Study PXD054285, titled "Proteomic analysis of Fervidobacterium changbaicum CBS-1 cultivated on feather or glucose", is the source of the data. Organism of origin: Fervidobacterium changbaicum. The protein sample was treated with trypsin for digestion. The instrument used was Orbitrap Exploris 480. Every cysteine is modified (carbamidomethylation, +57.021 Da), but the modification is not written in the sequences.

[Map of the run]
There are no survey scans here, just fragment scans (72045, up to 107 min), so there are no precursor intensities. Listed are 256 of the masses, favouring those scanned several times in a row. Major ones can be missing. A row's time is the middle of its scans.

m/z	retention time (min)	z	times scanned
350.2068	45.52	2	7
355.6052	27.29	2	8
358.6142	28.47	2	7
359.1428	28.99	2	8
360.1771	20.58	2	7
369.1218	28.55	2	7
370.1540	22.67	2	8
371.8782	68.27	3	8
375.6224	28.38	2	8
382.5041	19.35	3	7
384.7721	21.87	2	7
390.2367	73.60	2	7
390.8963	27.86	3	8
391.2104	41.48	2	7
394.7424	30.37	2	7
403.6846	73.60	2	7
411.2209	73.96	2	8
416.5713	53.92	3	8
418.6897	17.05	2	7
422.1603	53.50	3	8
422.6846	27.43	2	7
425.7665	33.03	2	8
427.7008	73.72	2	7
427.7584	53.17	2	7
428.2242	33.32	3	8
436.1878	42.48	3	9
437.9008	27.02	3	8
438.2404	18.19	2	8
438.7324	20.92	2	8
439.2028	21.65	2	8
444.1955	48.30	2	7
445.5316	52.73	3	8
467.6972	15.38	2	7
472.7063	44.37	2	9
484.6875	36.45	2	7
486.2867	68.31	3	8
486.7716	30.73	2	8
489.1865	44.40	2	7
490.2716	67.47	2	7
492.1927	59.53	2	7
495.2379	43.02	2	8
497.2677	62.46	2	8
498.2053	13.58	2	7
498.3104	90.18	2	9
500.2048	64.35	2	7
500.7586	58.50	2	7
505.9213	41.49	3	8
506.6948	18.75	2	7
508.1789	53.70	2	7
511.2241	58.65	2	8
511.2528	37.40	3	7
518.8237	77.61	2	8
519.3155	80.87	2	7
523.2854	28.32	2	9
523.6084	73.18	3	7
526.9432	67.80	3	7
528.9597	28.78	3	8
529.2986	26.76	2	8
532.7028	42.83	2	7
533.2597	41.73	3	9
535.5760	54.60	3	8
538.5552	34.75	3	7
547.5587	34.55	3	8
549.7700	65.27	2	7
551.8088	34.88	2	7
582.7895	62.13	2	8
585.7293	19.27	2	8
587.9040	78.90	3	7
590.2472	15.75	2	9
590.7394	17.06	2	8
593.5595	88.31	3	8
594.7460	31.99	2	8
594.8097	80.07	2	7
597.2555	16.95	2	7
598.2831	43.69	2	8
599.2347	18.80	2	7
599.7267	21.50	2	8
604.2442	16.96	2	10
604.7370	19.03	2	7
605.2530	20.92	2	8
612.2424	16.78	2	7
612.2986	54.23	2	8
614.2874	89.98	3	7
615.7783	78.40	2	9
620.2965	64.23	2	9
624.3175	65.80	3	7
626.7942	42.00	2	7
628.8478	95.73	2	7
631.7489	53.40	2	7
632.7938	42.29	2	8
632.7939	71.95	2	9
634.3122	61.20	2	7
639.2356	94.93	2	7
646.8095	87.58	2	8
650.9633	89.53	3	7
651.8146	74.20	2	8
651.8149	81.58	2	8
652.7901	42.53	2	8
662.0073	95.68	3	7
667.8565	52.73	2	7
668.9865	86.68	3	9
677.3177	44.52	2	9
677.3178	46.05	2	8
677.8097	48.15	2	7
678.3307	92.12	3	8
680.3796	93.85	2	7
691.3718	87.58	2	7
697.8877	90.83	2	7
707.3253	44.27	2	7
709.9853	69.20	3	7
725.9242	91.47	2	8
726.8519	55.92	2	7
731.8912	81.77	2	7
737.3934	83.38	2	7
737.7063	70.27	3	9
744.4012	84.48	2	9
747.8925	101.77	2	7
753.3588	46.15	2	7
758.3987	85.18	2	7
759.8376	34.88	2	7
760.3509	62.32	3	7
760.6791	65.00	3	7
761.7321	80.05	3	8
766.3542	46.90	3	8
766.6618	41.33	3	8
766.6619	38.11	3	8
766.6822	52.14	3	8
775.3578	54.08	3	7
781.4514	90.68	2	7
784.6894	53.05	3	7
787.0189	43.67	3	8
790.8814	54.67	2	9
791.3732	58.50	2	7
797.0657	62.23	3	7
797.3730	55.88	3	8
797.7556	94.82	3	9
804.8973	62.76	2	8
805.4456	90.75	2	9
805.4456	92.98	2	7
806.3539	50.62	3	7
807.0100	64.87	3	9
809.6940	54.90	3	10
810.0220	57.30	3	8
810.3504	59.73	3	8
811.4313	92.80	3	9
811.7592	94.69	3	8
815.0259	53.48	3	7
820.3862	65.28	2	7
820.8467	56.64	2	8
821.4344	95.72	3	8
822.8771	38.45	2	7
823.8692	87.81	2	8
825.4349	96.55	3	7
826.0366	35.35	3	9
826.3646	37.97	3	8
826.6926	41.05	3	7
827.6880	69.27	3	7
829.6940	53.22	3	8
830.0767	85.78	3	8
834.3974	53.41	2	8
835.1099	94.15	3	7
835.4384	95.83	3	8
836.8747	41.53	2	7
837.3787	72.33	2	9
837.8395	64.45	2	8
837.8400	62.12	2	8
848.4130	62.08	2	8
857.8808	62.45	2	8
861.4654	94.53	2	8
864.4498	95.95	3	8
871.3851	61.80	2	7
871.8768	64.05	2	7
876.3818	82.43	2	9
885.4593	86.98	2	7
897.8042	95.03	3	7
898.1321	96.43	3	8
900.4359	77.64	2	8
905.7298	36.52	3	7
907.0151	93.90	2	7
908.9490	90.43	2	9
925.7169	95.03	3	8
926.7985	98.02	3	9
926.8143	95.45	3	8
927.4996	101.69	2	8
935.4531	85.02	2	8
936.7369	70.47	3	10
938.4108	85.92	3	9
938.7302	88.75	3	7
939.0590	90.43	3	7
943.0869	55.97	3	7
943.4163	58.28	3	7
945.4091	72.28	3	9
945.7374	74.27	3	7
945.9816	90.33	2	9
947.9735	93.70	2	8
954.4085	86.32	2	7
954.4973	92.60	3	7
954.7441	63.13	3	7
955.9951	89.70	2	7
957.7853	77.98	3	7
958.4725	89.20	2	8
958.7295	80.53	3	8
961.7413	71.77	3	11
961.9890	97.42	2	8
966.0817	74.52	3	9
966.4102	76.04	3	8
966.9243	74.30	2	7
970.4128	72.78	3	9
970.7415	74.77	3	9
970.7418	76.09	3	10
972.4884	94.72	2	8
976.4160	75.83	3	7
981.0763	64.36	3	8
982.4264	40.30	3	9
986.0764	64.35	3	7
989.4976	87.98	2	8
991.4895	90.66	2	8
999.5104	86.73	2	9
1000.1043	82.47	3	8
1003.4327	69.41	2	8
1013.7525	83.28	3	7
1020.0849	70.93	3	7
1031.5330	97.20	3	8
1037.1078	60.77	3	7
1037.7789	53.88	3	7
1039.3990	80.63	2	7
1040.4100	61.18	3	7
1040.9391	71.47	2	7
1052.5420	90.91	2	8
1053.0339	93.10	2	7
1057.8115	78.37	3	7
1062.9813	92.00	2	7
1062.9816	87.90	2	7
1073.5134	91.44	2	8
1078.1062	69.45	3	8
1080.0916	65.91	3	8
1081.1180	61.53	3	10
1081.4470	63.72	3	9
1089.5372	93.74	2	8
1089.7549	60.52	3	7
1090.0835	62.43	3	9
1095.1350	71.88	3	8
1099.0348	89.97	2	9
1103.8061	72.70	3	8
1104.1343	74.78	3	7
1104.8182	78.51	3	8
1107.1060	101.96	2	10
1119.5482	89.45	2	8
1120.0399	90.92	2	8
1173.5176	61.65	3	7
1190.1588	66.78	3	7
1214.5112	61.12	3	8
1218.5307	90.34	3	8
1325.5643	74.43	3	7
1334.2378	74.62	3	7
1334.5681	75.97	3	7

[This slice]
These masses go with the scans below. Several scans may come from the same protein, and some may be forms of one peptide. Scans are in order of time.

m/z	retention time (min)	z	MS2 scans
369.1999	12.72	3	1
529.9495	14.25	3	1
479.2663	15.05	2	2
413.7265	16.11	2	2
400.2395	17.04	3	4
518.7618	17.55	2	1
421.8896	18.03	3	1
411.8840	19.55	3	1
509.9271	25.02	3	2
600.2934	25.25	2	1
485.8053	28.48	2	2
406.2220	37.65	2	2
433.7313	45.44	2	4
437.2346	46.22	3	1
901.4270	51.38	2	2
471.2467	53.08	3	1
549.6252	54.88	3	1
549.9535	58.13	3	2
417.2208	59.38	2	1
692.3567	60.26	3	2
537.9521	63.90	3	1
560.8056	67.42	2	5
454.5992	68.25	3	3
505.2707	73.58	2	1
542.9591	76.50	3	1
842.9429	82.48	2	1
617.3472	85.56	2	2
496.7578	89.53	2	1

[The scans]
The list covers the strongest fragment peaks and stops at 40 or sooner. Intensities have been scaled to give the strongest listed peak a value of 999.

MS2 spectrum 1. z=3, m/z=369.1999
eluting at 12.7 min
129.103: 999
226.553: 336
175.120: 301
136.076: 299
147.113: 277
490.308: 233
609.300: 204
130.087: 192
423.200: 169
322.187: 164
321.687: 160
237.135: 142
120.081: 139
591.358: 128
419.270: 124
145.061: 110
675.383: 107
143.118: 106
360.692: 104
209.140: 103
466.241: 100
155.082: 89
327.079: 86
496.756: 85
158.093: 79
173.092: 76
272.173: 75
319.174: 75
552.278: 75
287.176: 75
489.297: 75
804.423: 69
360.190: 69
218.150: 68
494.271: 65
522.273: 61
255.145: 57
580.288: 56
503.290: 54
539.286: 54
Ions assigned: y1-17 at 158.093, y1 at 175.120, b9^2+ at 466.241, y9^2+ at 496.756, y6 at 675.383, y7 at 804.423
Leading candidate: LSTEAEKTAR
Certainty: 75%
From: Probable 2,3-bisphosphoglycerate-independent phosphoglycerate mutase (apgM, A0ABX5QQ66), if the peptide is right

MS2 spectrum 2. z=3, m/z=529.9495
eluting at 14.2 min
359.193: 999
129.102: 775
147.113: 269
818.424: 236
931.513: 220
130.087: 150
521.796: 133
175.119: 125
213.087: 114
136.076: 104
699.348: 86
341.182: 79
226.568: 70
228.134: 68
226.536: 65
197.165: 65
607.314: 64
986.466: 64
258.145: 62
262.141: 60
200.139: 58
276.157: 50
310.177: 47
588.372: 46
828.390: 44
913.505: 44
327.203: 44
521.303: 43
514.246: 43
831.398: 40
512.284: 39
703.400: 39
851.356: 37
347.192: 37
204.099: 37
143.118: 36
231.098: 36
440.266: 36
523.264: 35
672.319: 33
Ions assigned: y1-18 at 129.102, y1-17 at 130.087, y1 at 147.113, y2-18 at 258.145, y2 at 276.157, b12^2+ at 607.314, b7 at 699.348, b8 at 828.390, b10 at 986.466
Leading candidate: AGRPSTEESAKVVEK
Certainty: 90%
From: Probable 2,3-bisphosphoglycerate-independent phosphoglycerate mutase (apgM, A0ABX5QQ66)

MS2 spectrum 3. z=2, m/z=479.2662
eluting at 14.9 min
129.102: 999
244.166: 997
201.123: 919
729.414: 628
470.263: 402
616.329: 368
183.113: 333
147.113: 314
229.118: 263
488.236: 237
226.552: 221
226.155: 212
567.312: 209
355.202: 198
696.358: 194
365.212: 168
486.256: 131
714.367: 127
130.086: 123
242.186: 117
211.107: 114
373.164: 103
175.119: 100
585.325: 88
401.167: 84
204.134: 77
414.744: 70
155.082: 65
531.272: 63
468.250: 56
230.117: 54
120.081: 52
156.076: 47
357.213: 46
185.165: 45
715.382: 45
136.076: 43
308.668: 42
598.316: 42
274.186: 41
Ions assigned: y1-18 at 129.102, y1-17 at 130.086, y1 at 147.113, a2 at 201.123, b2-18 at 211.107, y2-18 at 226.155, b2 at 229.118, internal LK at 242.186, y2 at 244.166, y5^2+ at 308.668, y3-18 at 355.202, internal LKD at 357.213, y6^2+ at 365.212, y7^2+ at 414.744, parent-18^2+ at 470.263, internal LKDE at 486.256, y4 at 488.236, b5-18 at 567.312, b5 at 585.325, y5-18 at 598.316, y5 at 616.329, b6-18 at 696.358, b6 at 714.367, y6 at 729.414
Leading candidate: EVLKDEPK
Certainty: 99%
From: Probable 2,3-bisphosphoglycerate-independent phosphoglycerate mutase (apgM, A0ABX5QQ66)

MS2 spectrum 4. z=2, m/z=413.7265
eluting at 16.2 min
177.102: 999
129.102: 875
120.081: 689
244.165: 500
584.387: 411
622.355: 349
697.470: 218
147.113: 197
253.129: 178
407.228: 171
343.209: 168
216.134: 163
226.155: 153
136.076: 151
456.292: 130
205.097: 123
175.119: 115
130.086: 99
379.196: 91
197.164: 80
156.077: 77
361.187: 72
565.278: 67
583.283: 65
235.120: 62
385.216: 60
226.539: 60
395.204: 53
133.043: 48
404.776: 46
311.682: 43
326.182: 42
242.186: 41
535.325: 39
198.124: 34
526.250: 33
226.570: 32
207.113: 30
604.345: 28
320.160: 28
Ions assigned: immonium F at 120.081, y1-18 at 129.102, y1-17 at 130.086, immonium Y at 136.076, y1 at 147.113, a2 at 177.102, internal SK-18 at 198.124, b2 at 205.097, internal SK at 216.134, y2-18 at 226.155, y2 at 244.165, y5^2+ at 311.682, internal SKY-18 at 361.187, internal SKY at 379.196, y6^2+ at 385.216, y3 at 407.228, y4 at 535.325, b5-18 at 565.278, b5 at 583.283, y5-18 at 604.345, y5 at 622.355
Leading candidate: GFSKYPK
Certainty: 99%
From: Probable 2,3-bisphosphoglycerate-independent phosphoglycerate mutase (apgM, A0ABX5QQ66)

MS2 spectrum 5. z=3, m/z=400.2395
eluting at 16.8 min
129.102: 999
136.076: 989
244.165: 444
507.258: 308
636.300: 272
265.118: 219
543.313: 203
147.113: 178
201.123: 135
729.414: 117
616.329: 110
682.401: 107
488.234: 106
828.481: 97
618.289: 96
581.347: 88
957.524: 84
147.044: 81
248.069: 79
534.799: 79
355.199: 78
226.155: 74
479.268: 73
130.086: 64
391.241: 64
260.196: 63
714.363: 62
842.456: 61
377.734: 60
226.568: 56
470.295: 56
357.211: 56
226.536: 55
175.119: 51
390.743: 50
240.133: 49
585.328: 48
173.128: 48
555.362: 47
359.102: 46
Compared with scan 3, this peptide measures about 241.18 Da heavier. Recurring here: that scan's y1, y2, y4, y5 and y6. Shifted by that mass: scan 3's b2 to 470.295 (b4 here).
Ions assigned: y1-18 at 129.102, y1-17 at 130.086, y1 at 147.113, y2-18 at 226.155, y2 at 244.165, y3-18 at 355.199, internal KEV at 357.211, b4 at 470.295, y8^2+ at 479.268, y4 at 488.234, y9-17^2+ at 534.799, y9^2+ at 543.313, y5 at 616.329, y6 at 729.414, y7 at 828.481, y8 at 957.524
Leading candidate: IKEVLKDEPK
Certainty: 99%
From: Probable 2,3-bisphosphoglycerate-independent phosphoglycerate mutase (apgM, A0ABX5QQ66)

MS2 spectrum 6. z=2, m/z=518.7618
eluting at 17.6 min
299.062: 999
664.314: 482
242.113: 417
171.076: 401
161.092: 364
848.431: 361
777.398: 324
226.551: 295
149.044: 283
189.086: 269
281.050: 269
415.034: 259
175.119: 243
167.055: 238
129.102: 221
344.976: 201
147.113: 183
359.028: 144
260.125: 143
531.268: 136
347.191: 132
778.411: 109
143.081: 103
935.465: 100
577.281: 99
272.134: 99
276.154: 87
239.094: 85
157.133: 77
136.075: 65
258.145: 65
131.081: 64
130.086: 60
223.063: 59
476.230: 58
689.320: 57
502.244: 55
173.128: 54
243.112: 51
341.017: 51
Ions assigned: y1-18 at 129.102, y1-17 at 130.086, y1 at 147.113, a2 at 161.092, b2-18 at 171.076, b2 at 189.086, b3-18 at 242.113, y2-18 at 258.145, b3 at 260.125, y2 at 276.154, y3 at 347.191, y4 at 476.230, y5 at 577.281, y6 at 664.314, y7 at 777.398, y8 at 848.431, y9 at 935.465
Leading candidate: TSALSTEAEK
Certainty: 99%
From: Probable 2,3-bisphosphoglycerate-independent phosphoglycerate mutase (apgM, A0ABX5QQ66)

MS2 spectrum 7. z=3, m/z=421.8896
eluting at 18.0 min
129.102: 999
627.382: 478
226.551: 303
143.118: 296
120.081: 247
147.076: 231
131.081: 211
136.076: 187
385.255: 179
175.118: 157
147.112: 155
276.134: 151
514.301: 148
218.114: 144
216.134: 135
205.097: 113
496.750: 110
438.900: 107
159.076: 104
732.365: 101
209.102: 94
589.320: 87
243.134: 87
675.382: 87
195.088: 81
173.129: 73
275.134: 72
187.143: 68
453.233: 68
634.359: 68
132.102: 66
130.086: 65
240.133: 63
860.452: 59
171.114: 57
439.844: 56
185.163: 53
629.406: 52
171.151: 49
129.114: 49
Ions assigned: immonium R at 129.114, a2 at 131.081, b2 at 159.076, y1 at 175.118, y8^2+ at 453.233, y9^2+ at 496.750, y6 at 675.382
Leading candidate: SALSTEAEKTAR
Certainty: 80%
From: Probable 2,3-bisphosphoglycerate-independent phosphoglycerate mutase (apgM, A0ABX5QQ66), if the peptide is right

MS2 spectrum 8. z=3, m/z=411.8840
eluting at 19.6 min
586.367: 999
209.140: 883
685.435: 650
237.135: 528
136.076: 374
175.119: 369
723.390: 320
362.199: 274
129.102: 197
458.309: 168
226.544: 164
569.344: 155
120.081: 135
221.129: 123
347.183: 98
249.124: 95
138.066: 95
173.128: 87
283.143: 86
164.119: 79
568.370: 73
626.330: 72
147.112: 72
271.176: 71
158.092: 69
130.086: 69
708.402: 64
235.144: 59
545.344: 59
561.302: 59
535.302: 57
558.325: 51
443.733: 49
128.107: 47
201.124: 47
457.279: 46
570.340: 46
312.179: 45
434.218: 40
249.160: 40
Ions assigned: immonium F at 120.081, immonium Y at 136.076, y1-17 at 158.092, a2 at 173.128, y1 at 175.119, b2 at 201.124, y2 at 312.179, y6^2+ at 362.199, y7^2+ at 443.733, y5 at 626.330, y6 at 723.390
Leading candidate: VTFYPGKEHR
Certainty: 99%
From: Probable 2,3-bisphosphoglycerate-independent phosphoglycerate mutase (apgM, A0ABX5QQ66)

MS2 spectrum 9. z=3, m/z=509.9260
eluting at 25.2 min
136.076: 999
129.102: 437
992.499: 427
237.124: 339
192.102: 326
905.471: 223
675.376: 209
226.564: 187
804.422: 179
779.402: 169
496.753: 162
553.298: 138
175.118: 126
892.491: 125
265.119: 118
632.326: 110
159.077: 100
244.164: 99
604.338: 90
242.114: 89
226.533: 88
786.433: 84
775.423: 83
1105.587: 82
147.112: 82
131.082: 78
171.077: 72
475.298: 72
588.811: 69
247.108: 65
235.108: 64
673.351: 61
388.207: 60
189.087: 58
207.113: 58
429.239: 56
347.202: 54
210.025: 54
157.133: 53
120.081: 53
Ions assigned: internal SA-28 at 131.082, immonium Y at 136.076, internal SA at 159.077, internal TS-18 at 171.077, y1 at 175.118, internal TS at 189.087, a2 at 237.124, b2-18 at 247.108, b2 at 265.119, y3 at 347.202, y4 at 475.298, y9^2+ at 496.753, y10^2+ at 553.298, y11^2+ at 588.811, y5 at 604.338, y12^2+ at 632.326, y6 at 675.376, y7 at 804.422, y8 at 905.471, y9 at 992.499, y10 at 1105.587
Leading candidate: YTSALSTEAEKTAR
Certainty: 99%
From: Probable 2,3-bisphosphoglycerate-independent phosphoglycerate mutase (apgM, A0ABX5QQ66)

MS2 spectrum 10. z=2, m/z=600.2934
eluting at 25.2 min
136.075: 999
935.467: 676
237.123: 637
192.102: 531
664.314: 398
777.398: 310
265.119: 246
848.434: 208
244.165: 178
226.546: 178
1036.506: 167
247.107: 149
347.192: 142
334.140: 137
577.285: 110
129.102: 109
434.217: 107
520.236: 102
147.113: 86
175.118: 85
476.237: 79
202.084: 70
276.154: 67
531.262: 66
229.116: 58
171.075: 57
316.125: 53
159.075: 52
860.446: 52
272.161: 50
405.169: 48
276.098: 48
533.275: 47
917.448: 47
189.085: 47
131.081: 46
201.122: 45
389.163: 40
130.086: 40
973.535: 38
Relative to scan 6, this peptide measures about 163.06 Da heavier. The peaks in common include scan 6's y2, y3, y4, y5, y6, y7, y8 and y9.
Ions assigned: y1-18 at 129.102, y1-17 at 130.086, internal SA-28 at 131.081, immonium Y at 136.075, y1 at 147.113, internal SA at 159.075, internal TS-18 at 171.075, internal TS at 189.085, internal LS at 201.122, a2 at 237.123, b2-18 at 247.107, b2 at 265.119, internal SAL at 272.161, y2 at 276.154, b3-18 at 334.140, y3 at 347.192, y4 at 476.237, y5 at 577.285, y6 at 664.314, y7 at 777.398, y8 at 848.434, y9-18 at 917.448, y9 at 935.467, y10 at 1036.506
Leading candidate: YTSALSTEAEK
Certainty: 99%
From: Probable 2,3-bisphosphoglycerate-independent phosphoglycerate mutase (apgM, A0ABX5QQ66)

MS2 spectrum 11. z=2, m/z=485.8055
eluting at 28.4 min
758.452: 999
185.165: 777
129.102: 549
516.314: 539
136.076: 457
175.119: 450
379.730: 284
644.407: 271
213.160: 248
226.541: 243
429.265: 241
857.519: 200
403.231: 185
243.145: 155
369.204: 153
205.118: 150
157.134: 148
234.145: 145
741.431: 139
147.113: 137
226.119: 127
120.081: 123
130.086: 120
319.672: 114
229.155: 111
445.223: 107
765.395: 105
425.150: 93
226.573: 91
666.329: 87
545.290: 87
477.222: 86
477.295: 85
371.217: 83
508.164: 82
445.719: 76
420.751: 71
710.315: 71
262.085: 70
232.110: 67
Ions assigned: y1 at 175.119, a2 at 185.165, b2 at 213.160, internal NK at 243.145, y6-17^2+ at 371.217, y6^2+ at 379.730, y3 at 403.231, y7-17^2+ at 420.751, y7^2+ at 429.265, parent-17^2+ at 477.295, y4 at 516.314, y5 at 644.407, y6-17 at 741.431, y6 at 758.452, y7 at 857.519
Leading candidate: IVNKLLDR
Certainty: 99%
From: Probable 2,3-bisphosphoglycerate-independent phosphoglycerate mutase (apgM, A0ABX5QQ66)

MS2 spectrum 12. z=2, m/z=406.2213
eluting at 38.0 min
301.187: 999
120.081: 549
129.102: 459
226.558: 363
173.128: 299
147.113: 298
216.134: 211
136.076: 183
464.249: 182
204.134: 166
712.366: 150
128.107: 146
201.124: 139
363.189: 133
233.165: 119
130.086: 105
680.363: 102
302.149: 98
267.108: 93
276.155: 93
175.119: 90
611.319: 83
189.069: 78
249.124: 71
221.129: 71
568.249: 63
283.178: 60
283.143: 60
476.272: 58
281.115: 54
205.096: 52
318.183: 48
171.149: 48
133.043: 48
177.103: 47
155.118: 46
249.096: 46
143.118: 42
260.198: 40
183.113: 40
Against scan 8, the neutral mass is about 422.20 Da lighter. Shared peaks include that scan's b2. Moved by the same mass: scan 8's y5 to 204.134 (y2 here), y6 to 301.187 (y3 here).
Ions assigned: immonium F at 120.081, y1-18 at 129.102, y1-17 at 130.086, immonium Y at 136.076, y1 at 147.113, a2 at 173.128, b2-18 at 183.113, b2 at 201.124, y2 at 204.134, internal TF-28 at 221.129, internal TF at 249.124, y3-18 at 283.178, y3 at 301.187, y4 at 464.249, y5 at 611.319, y6 at 712.366
Leading candidate: VTFYPGK
Certainty: 99%
From: Probable 2,3-bisphosphoglycerate-independent phosphoglycerate mutase (apgM, A0ABX5QQ66)

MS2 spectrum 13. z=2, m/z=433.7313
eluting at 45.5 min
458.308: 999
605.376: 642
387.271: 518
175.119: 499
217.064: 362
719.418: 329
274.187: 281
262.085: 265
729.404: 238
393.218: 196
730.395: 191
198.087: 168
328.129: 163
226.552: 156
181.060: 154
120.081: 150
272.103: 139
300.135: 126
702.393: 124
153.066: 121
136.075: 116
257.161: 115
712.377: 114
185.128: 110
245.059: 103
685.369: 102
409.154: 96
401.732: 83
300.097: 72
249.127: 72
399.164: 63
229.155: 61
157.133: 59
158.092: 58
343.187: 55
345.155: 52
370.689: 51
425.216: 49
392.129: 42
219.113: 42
Ions assigned: immonium F at 120.081, internal AL-28 at 157.133, y1-17 at 158.092, y1 at 175.119, internal AL at 185.128, b2-64 at 198.087, internal FA at 219.113, b2-17 at 245.059, y2-17 at 257.161, b2 at 262.085, y2 at 274.187, b3-64 at 345.155, y3 at 387.271, b3-17 at 392.129, parent-64^2+ at 401.732, b3 at 409.154, parent-17^2+ at 425.216, y4 at 458.308, y5 at 605.376, y6-17 at 702.393, y6 at 719.418
Leading candidate: M[Oxidation]NFALVR
Certainty: 99%
From: Probable 2,3-bisphosphoglycerate-independent phosphoglycerate mutase (apgM, A0ABX5QQ66)

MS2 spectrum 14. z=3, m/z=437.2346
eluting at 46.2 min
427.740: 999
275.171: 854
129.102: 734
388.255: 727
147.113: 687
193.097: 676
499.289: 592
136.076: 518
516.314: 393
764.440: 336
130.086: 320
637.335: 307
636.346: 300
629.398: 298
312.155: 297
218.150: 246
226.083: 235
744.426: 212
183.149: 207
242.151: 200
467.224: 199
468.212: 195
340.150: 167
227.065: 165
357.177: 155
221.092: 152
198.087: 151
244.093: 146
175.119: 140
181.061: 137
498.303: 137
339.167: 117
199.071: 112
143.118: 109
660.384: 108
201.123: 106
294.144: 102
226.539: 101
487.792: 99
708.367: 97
Ions assigned: immonium Y at 136.076, y1 at 175.119, a2 at 193.097, b2 at 221.092, y8^2+ at 487.792, y5 at 636.346, y6 at 764.440
Leading candidate: GYDPIKYQIGR
Certainty: 80%
From: Probable 2,3-bisphosphoglycerate-independent phosphoglycerate mutase (apgM, A0ABX5QQ66), if the peptide is right

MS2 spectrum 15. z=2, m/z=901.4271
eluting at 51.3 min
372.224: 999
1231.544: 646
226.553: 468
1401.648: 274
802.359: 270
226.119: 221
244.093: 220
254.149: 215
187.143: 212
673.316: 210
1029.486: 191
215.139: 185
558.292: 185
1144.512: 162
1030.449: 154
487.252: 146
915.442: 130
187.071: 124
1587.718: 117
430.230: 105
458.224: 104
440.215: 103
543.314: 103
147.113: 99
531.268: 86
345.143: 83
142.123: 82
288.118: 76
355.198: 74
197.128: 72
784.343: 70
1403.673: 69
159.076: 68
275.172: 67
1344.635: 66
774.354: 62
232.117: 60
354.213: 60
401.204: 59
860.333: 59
Ions assigned: y1 at 147.113, internal TG at 159.076, internal GE at 187.071, a2 at 187.143, b2-18 at 197.128, b2 at 215.139, internal PQ at 226.119, internal GEG at 244.093, b3-18 at 254.149, y2 at 275.172, internal TGE at 288.118, internal TGEG at 345.143, y3-18 at 354.213, y3-17 at 355.198, y3 at 372.224, b4 at 401.204, a5 at 430.230, b5-18 at 440.215, b5 at 458.224, y4 at 487.252, y5 at 558.292, y6 at 673.316, y7-18 at 784.343, y7 at 802.359, y8 at 915.442, y9 at 1029.486, y10 at 1144.512, y11 at 1231.544, y12 at 1344.635, y13 at 1401.648, y15 at 1587.718
Leading candidate: LTGEGLSDNIEDADPQK
Certainty: 99%
From: Probable 2,3-bisphosphoglycerate-independent phosphoglycerate mutase (apgM, A0ABX5QQ66)

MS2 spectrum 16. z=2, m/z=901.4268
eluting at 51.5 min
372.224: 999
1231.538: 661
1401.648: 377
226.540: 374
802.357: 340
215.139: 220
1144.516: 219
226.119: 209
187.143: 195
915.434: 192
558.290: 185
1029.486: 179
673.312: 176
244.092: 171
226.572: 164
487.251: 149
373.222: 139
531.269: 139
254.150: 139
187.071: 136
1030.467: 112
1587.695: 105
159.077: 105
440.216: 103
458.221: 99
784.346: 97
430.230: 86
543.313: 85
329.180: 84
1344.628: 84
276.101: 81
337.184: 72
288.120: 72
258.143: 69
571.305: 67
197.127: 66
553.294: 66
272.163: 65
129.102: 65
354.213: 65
The same precursor as scan 15 and at about the same time. Recurring here: that scan's y7, y8, y9, y10, y11, y12, y13 and y15.
Ions assigned: y1-18 at 129.102, internal TG at 159.077, internal GE at 187.071, a2 at 187.143, b2-18 at 197.127, b2 at 215.139, internal PQ at 226.119, internal GEG at 244.092, b3-18 at 254.150, y2-17 at 258.143, b3 at 272.163, internal TGE at 288.120, y3-18 at 354.213, y3 at 372.224, a5 at 430.230, b5-18 at 440.216, b5 at 458.221, y4 at 487.251, a6 at 543.313, b6-18 at 553.294, y5 at 558.290, b6 at 571.305, y6 at 673.312, y7-18 at 784.346, y7 at 802.357, y8 at 915.434, y9 at 1029.486, y10 at 1144.516, y11 at 1231.538, y12 at 1344.628, y13 at 1401.648, y15 at 1587.695
Leading candidate: LTGEGLSDNIEDADPQK
Certainty: 99%
From: Probable 2,3-bisphosphoglycerate-independent phosphoglycerate mutase (apgM, A0ABX5QQ66)

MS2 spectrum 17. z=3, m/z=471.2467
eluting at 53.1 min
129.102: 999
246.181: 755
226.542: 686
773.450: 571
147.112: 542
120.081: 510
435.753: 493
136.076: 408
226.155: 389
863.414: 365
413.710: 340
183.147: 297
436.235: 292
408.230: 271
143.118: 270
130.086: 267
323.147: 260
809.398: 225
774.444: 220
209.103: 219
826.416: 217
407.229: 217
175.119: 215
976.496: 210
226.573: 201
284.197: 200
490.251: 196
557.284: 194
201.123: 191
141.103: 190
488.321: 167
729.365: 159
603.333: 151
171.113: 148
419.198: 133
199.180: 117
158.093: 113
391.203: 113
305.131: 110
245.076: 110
Ions assigned: y1-18 at 129.102, y1-17 at 130.086, y1 at 147.112, y2 at 246.181, internal NAH at 323.147, b4-17 at 419.198, b4 at 436.235, y4 at 490.251, y9^2+ at 557.284, y5 at 603.333, b7 at 809.398, y7 at 863.414, y8 at 976.496
Leading candidate: LNAHIMEIEDVK
Certainty: 99%
From: Probable 2,3-bisphosphoglycerate-independent phosphoglycerate mutase (apgM, A0ABX5QQ66)

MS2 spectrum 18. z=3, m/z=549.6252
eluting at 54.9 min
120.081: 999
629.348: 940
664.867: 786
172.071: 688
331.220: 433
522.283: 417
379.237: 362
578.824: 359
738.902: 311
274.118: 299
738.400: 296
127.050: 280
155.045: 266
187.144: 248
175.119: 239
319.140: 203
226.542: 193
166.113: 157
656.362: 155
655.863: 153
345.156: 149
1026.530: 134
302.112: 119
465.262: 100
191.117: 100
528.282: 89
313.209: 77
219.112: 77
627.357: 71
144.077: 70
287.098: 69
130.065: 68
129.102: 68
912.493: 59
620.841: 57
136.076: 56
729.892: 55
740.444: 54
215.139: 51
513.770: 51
Ions assigned: immonium F at 120.081, a2 at 144.077, b2-17 at 155.045, y2^2+ at 166.113, b2 at 172.071, y1 at 175.119, internal TI-28 at 187.144, internal FA-28 at 191.117, internal TI at 215.139, internal FA at 219.112, internal NGD at 287.098, b3-17 at 302.112, y2-18 at 313.209, b3 at 319.140, y2 at 331.220, y6^2+ at 379.237, y8^2+ at 465.262, y9-17^2+ at 513.770, y9^2+ at 522.283, y10^2+ at 578.824, y11-17^2+ at 620.841, y5-17 at 627.357, y11^2+ at 629.348, y12-18^2+ at 655.863, y12-18^2+ isotope at 656.362, y12^2+ at 664.867, y13-17^2+ at 729.892, y13^2+ at 738.400, y13^2+ isotope at 738.902, y6-17 at 740.444, y8-17 at 912.493, y9-17 at 1026.530
Leading candidate: GNFATINGDIVVDRR
Certainty: 99%
From: Probable 2,3-bisphosphoglycerate-independent phosphoglycerate mutase (apgM, A0ABX5QQ66)

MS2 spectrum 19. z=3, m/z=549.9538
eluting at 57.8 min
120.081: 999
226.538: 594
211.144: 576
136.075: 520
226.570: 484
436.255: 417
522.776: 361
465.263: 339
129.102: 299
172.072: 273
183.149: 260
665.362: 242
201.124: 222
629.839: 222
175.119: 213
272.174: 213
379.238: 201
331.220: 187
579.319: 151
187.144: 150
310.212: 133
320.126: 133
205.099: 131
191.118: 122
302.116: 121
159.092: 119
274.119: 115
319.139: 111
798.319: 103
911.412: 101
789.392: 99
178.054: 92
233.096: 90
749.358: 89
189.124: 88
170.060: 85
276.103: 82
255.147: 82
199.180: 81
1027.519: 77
Relative to scan 18, the neutral mass is about 0.99 Da heavier. The peaks in common include scan 18's b2, b3, y1, y2, y6^2+ and y8^2+. Shifted by that mass, divided by the ion's charge: that scan's y9^2+ to 522.776, y10^2+ to 579.319, y11^2+ to 629.839, y12^2+ to 665.362.
Ions assigned: immonium F at 120.081, b2 at 172.072, y1 at 175.119, b3-17 at 302.116, b3 at 319.139, y2 at 331.220, y6^2+ at 379.238, y8^2+ at 465.263, y9^2+ at 522.776, y10^2+ at 579.319, y11^2+ at 629.839, y12^2+ at 665.362, y9-17 at 1027.519
Leading candidate: GNFATIN[Deamidated]GDIVVDRR
Certainty: 99%
From: Probable 2,3-bisphosphoglycerate-independent phosphoglycerate mutase (apgM, A0ABX5QQ66)

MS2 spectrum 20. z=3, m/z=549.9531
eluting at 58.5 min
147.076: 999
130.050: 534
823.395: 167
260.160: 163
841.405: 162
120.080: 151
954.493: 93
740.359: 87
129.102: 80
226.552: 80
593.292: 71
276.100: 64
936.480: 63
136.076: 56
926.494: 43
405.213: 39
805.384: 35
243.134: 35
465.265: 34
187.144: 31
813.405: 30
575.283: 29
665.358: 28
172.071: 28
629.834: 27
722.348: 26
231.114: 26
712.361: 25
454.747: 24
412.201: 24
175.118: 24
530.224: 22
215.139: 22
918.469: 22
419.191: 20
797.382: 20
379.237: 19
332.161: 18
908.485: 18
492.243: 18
The same precursor as scan 19. Recurring here: scan 19's b2, y1, y6^2+, y8^2+, y11^2+ and y12^2+.
Ions assigned: immonium F at 120.080, b2 at 172.071, y1 at 175.118, y6^2+ at 379.237, y8^2+ at 465.265, y11^2+ at 629.834, y12^2+ at 665.358
Leading candidate: GNFATIN[Deamidated]GDIVVDRR
Certainty: 70%
From: Probable 2,3-bisphosphoglycerate-independent phosphoglycerate mutase (apgM, A0ABX5QQ66), if the peptide is right

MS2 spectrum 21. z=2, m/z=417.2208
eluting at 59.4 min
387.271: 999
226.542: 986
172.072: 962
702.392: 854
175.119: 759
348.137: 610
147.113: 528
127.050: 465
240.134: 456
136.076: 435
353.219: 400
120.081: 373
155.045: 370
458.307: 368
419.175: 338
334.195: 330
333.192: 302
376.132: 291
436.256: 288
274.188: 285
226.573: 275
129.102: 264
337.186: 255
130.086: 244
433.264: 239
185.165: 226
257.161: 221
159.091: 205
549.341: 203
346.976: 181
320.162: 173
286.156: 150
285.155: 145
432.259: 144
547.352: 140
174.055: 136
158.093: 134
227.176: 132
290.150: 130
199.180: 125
Compared with scan 13, this peptide measures about 33.02 Da lighter. Recurring here: scan 13's y1, y2, y3 and y4. Moved by the same mass: that scan's b3 to 376.132.
Ions assigned: immonium F at 120.081, y1-17 at 158.093, y1 at 175.119, y2-17 at 257.161, y2 at 274.188, a3 at 348.137, b3 at 376.132, y3 at 387.271, y4 at 458.307, y6 at 702.392
Leading candidate: MN[Ammonia-loss]FALVR
Certainty: 75%
From: Probable 2,3-bisphosphoglycerate-independent phosphoglycerate mutase (apgM, A0ABX5QQ66), if the peptide is right

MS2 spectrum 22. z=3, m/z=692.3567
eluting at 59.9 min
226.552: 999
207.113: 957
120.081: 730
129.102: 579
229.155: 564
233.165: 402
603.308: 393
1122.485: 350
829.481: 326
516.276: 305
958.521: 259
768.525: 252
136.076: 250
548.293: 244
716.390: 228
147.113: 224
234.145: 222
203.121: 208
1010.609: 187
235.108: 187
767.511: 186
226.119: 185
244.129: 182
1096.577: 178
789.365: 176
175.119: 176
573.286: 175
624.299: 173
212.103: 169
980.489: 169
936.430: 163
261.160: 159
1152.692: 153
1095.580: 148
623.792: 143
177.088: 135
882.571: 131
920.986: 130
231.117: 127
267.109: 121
Ions assigned: immonium F at 120.081, y1-18 at 129.102, y1 at 147.113, a2 at 207.113, internal PN at 212.103, y2 at 234.145, b2 at 235.108, internal DK at 244.129, internal HE at 267.109, y5 at 516.276, y10^2+ at 548.293, y6 at 603.308, b10^2+ at 623.792, b10^2+ isotope at 624.299, y7 at 716.390, y8 at 829.481, y16^2+ at 920.986, y9 at 958.521, b8 at 980.489, y10 at 1095.580, y10 isotope at 1096.577
Leading candidate: SFDKQQFVHELISPNASK
Certainty: 99%
From: Probable 2,3-bisphosphoglycerate-independent phosphoglycerate mutase (apgM, A0ABX5QQ66)

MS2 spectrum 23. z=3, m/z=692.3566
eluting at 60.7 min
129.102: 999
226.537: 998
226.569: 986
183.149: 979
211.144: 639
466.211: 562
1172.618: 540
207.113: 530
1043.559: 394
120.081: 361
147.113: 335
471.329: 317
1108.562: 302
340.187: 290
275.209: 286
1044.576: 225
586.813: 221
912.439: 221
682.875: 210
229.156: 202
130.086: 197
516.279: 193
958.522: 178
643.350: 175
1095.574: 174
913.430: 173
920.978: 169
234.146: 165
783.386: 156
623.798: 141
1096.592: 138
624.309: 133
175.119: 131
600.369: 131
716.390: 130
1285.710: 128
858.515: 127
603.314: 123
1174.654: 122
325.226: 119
Same precursor as scan 22. The peaks in common include scan 22's y1, y2, y5, y6, y7, y9, y10 and y16^2+.
Ions assigned: immonium F at 120.081, y1-18 at 129.102, y1-17 at 130.086, y1 at 147.113, a2 at 207.113, y2 at 234.146, y5 at 516.279, y6 at 603.314, b10^2+ at 623.798, y7 at 716.390, y16^2+ at 920.978, y9 at 958.522, y10 at 1095.574
Leading candidate: SFDKQQFVHELISPNASK
Certainty: 99%
From: Probable 2,3-bisphosphoglycerate-independent phosphoglycerate mutase (apgM, A0ABX5QQ66)

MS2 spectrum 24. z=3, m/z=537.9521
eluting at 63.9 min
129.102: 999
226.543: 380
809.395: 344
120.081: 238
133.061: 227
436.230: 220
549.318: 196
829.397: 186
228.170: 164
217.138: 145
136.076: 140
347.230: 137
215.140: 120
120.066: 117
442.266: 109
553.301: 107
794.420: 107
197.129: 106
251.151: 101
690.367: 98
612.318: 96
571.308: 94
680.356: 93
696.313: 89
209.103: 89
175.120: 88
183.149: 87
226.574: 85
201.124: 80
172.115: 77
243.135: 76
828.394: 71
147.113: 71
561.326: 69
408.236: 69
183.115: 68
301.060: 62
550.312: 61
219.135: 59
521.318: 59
Against scan 17, the neutral mass is about 200.12 Da heavier. The peaks in common include that scan's b4 and b7. Shifted by that mass: scan 17's y1 to 347.230 (y3 here), y4 to 690.367 (y6 here).
Ions assigned: y1 at 120.066, y2-18 at 201.124, y4-17^2+ at 215.140, y2 at 219.135, y3 at 347.230, a4 at 408.236, b4 at 436.230, internal DVKV at 442.266, a5 at 521.318, b5 at 549.318, y5 at 561.326, b6 at 680.356, y6 at 690.367, b7 at 809.395
Leading candidate: LNAHIMEIEDVKVT
Certainty: 99%
From: Probable 2,3-bisphosphoglycerate-independent phosphoglycerate mutase (apgM, A0ABX5QQ66)

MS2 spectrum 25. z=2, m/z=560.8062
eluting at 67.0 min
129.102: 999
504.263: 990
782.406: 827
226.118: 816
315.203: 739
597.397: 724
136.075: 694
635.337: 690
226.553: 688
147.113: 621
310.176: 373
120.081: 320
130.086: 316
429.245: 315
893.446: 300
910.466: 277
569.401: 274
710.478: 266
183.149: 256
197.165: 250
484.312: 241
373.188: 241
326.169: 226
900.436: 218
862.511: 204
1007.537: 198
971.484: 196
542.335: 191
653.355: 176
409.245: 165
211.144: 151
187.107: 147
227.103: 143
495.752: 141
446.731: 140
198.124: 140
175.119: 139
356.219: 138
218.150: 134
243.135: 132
Ions assigned: immonium F at 120.081, y1-18 at 129.102, y1-17 at 130.086, immonium Y at 136.075, y1 at 147.113, a2 at 183.149, internal PQ-28 at 198.124, b2 at 211.144, internal PQ at 226.118, internal PE at 227.103, y2 at 310.176, internal PEV at 326.169, internal PQF at 373.188, y3 at 409.245, y7-18^2+ at 446.731, y8-17^2+ at 495.752, y8^2+ at 504.263, y5 at 635.337, y6 at 782.406, y7-17 at 893.446, y7 at 910.466
Leading candidate: LPQFPEVYK
Certainty: 99%
From: Probable 2,3-bisphosphoglycerate-independent phosphoglycerate mutase (apgM, A0ABX5QQ66)
Probable second peptide in the scan: KIELIIADDQLNPAK, 3+, precursor 560.99. Ions: y2 at 218.150, y3 at 315.203, y4 at 429.245, b4 at 484.312, b5 at 597.397, b6 at 710.478, y8 at 900.436, y9 at 971.484

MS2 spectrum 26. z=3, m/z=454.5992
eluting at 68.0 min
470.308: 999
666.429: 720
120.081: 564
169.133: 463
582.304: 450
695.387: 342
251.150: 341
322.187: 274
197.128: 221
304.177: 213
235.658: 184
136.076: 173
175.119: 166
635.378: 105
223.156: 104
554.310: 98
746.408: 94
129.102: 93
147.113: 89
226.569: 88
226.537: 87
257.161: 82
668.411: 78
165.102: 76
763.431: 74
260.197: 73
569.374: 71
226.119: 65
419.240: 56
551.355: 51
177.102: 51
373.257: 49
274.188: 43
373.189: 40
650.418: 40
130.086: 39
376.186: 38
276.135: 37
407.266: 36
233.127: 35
Against scan 25, this peptide measures about 241.18 Da heavier. Recurring here: scan 25's y1. Shifted by that mass: that scan's y2 to 551.355 (y4 here), y3 to 650.418 (y5 here).
Ions assigned: immonium F at 120.081, y1-18 at 129.102, y1-17 at 130.086, immonium Y at 136.076, y1 at 147.113, y2 at 260.197, y4 at 551.355, y5 at 650.418
Leading candidate: LPQFPEVYKLK
Certainty: 90%
From: Probable 2,3-bisphosphoglycerate-independent phosphoglycerate mutase (apgM, A0ABX5QQ66)
Probable second peptide in the scan: HLAPYLPVPVVR, 3+, precursor 454.27. Ions: y1 at 175.119, b2 at 251.150, y2 at 274.188, b3 at 322.187, y3 at 373.257, b4 at 419.240, y4 at 470.308, y5 at 569.374, b5 at 582.304, y6 at 666.429, b6 at 695.387

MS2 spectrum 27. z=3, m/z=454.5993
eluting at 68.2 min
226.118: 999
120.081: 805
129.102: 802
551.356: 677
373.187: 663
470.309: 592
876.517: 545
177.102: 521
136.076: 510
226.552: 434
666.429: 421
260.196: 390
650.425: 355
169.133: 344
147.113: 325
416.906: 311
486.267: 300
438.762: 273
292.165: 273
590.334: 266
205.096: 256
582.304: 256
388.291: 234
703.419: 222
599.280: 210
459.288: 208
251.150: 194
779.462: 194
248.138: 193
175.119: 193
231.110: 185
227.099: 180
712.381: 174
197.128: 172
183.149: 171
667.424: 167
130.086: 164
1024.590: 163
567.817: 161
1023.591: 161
Same precursor as scan 26 and at about the same time. Recurring here: scan 26's y1, y2, y4 and y5.
Ions assigned: immonium F at 120.081, y1-18 at 129.102, y1-17 at 130.086, immonium Y at 136.076, y1 at 147.113, a2 at 183.149, y2 at 260.196, internal PQF at 373.187, y3 at 388.291, y10^3+ at 416.906, y7^2+ at 438.762, b4 at 486.267, y4 at 551.356, y9-17^2+ at 567.817, internal PQFPE at 599.280, y5 at 650.425, y6 at 779.462, y7 at 876.517, y8 at 1023.591, y8 isotope at 1024.590
Leading candidate: LPQFPEVYKLK
Certainty: 99%
From: Probable 2,3-bisphosphoglycerate-independent phosphoglycerate mutase (apgM, A0ABX5QQ66)

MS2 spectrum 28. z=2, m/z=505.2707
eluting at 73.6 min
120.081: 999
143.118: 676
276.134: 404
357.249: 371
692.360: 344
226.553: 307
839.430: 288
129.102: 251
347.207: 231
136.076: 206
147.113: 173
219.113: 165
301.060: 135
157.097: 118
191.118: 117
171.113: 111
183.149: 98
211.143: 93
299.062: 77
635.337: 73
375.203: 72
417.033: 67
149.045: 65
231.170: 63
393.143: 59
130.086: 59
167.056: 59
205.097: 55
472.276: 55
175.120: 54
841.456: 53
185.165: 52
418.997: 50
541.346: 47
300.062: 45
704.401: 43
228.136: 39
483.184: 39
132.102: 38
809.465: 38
Ions assigned: immonium F at 120.081, y1-18 at 129.102, y1-17 at 130.086, immonium Y at 136.076, a2 at 143.118, y1 at 147.113, b2 at 171.113, internal PI-28 at 183.149, internal FG at 205.097, internal PI at 211.143, a4 at 347.207, y3 at 357.249, b4 at 375.203, y4 at 472.276, internal FGYD at 483.184, y5 at 635.337, y6 at 692.360, y7 at 839.430
Leading candidate: GLFGYDPIK
Certainty: 99%
From: Probable 2,3-bisphosphoglycerate-independent phosphoglycerate mutase (apgM, A0ABX5QQ66)

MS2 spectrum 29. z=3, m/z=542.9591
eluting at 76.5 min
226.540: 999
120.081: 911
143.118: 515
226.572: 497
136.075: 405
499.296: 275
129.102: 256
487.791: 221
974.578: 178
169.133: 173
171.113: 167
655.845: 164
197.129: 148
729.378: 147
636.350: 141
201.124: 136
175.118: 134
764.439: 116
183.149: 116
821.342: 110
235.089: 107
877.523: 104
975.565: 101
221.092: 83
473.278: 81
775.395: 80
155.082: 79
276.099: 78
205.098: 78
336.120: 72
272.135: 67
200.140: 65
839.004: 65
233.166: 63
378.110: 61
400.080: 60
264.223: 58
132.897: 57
Relative to scan 28, the neutral mass is about 617.33 Da heavier. Shared peaks include that scan's b2. Shifted by that mass: scan 28's y1 to 764.439 (y6 here), y3 to 974.578 (y8 here).
Ions assigned: immonium F at 120.081, immonium Y at 136.075, a2 at 143.118, b2 at 171.113, y1 at 175.118, internal FG at 205.098, internal GY at 221.092, internal GYD at 336.120, y4 at 473.278, y8^2+ at 487.791, y5 at 636.350, y6 at 764.439, y7 at 877.523, y8 at 974.578
Leading candidate: GLFGYDPIKYQIGR
Certainty: 99%
From: Probable 2,3-bisphosphoglycerate-independent phosphoglycerate mutase (apgM, A0ABX5QQ66)

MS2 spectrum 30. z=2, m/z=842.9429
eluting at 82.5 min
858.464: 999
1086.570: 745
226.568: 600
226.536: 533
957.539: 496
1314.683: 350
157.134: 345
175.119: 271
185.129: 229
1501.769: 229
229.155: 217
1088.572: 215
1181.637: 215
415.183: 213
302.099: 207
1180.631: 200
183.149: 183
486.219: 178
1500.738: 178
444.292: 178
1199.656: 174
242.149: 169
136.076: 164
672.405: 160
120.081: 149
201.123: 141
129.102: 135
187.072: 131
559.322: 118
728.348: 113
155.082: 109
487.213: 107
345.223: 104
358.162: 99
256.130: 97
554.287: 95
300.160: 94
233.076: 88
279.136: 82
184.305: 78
Ions assigned: a2 at 157.134, y1 at 175.119, b2 at 185.129, internal GE at 187.072, b3 at 242.149, internal GED at 302.099, y3 at 345.223, internal EDI at 358.162, internal LGED at 415.183, y4 at 444.292, b5 at 486.219, y5 at 559.322, y6 at 672.405, b7 at 728.348, y8 at 858.464, y9 at 957.539, y10 at 1086.570, y11-18 at 1181.637, y11 at 1199.656, y12 at 1314.683, y14 at 1500.738
Leading candidate: ALGEDIEVGELDVVAR
Certainty: 99%
From: Probable 2,3-bisphosphoglycerate-independent phosphoglycerate mutase (apgM, A0ABX5QQ66)

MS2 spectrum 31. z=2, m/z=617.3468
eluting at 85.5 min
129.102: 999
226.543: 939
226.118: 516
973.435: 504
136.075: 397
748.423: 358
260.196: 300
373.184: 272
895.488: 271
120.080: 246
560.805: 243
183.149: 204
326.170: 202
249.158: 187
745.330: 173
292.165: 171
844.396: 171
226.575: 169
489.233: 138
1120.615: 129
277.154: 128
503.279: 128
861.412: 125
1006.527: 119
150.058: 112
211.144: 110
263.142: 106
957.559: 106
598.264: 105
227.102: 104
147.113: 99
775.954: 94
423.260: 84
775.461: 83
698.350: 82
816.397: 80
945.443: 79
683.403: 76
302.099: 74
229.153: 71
Compared with scan 25, this peptide measures about 113.08 Da heavier. Recurring here: that scan's b2. Shifted by that mass, divided by the ion's charge: scan 25's y1 to 260.196 (y2 here), y2 to 423.260 (y3 here), y5 to 748.423 (y6 here), y6 to 895.488 (y7 here), y8^2+ to 560.805 (y9^2+ here).
Ions assigned: immonium F at 120.080, immonium Y at 136.075, a2 at 183.149, b2 at 211.144, y2 at 260.196, internal PEV at 326.170, internal PQF at 373.184, y3 at 423.260, internal PEVY at 489.233, y9^2+ at 560.805, internal PQFPEV at 698.350, y6 at 748.423, y7 at 895.488, y8-17 at 1006.527
Leading candidate: LPQFPEVYKL
Certainty: 99%
From: Probable 2,3-bisphosphoglycerate-independent phosphoglycerate mutase (apgM, A0ABX5QQ66)

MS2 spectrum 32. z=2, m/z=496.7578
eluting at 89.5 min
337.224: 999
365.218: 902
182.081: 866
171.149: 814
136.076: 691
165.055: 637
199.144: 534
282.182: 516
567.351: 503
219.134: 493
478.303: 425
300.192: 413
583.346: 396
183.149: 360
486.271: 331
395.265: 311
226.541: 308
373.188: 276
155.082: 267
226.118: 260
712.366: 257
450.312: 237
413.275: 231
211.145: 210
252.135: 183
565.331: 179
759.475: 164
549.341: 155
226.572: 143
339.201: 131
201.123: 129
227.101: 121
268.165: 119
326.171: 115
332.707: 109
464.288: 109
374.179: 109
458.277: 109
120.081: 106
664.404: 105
Ions assigned: immonium F at 120.081, immonium Y at 136.076, y1 at 182.081, a2 at 183.149, b2 at 211.145, internal PEV at 326.171, b3 at 339.201, internal PQF at 373.188, a4 at 458.277, b4 at 486.271, b6 at 712.366
Leading candidate: LPQFPEVY
Certainty: 98%
From: Probable 2,3-bisphosphoglycerate-independent phosphoglycerate mutase (apgM, A0ABX5QQ66)

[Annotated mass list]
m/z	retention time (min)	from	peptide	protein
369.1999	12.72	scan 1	LSTEAEKTAR (uncertain)	apgM, if the peptide is right
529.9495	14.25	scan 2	AGRPSTEESAKVVEK	apgM
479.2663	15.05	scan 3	EVLKDEPK	apgM
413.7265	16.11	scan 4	GFSKYPK	apgM
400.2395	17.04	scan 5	IKEVLKDEPK	apgM
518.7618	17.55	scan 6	TSALSTEAEK	apgM
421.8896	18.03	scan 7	SALSTEAEKTAR (uncertain)	apgM, if the peptide is right
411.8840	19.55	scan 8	VTFYPGKEHR	apgM
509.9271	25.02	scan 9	YTSALSTEAEKTAR	apgM
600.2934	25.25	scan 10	YTSALSTEAEK	apgM
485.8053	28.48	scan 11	IVNKLLDR	apgM
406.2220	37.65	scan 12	VTFYPGK	apgM
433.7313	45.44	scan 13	M[Oxidation]NFALVR	apgM
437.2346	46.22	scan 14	GYDPIKYQIGR (uncertain)	apgM, if the peptide is right
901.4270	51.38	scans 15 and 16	LTGEGLSDNIEDADPQK	apgM
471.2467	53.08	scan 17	LNAHIMEIEDVK	apgM
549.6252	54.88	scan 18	GNFATINGDIVVDRR	apgM
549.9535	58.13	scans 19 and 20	GNFATIN[Deamidated]GDIVVDRR	apgM
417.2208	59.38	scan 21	MN[Ammonia-loss]FALVR (uncertain)	apgM, if the peptide is right
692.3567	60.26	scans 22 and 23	SFDKQQFVHELISPNASK	apgM
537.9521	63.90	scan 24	LNAHIMEIEDVKVT	apgM
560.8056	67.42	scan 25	LPQFPEVYK	apgM
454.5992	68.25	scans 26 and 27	LPQFPEVYKLK	apgM
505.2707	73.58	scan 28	GLFGYDPIK	apgM
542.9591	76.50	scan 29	GLFGYDPIKYQIGR	apgM
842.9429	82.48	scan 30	ALGEDIEVGELDVVAR	apgM
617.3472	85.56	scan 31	LPQFPEVYKL	apgM
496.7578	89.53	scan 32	LPQFPEVY	apgM

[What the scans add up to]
- Scans 2, 3, 4, 5, 6, 8, 9, 10, 11, 12, 13, 15, 16, 17, 18, 19, 22, 23, 24, 25, 26, 27, 28, 29, 30, 31 and 32: 23 peptides of Probable 2,3-bisphosphoglycerate-independent phosphoglycerate mutase (apgM, A0ABX5QQ66). These scans cover residues 2-19, 77-90, 95-162, 167-183 and 190-246 of its 403 residues. Scans 1, 7, 14, 20 and 21 may belong here too.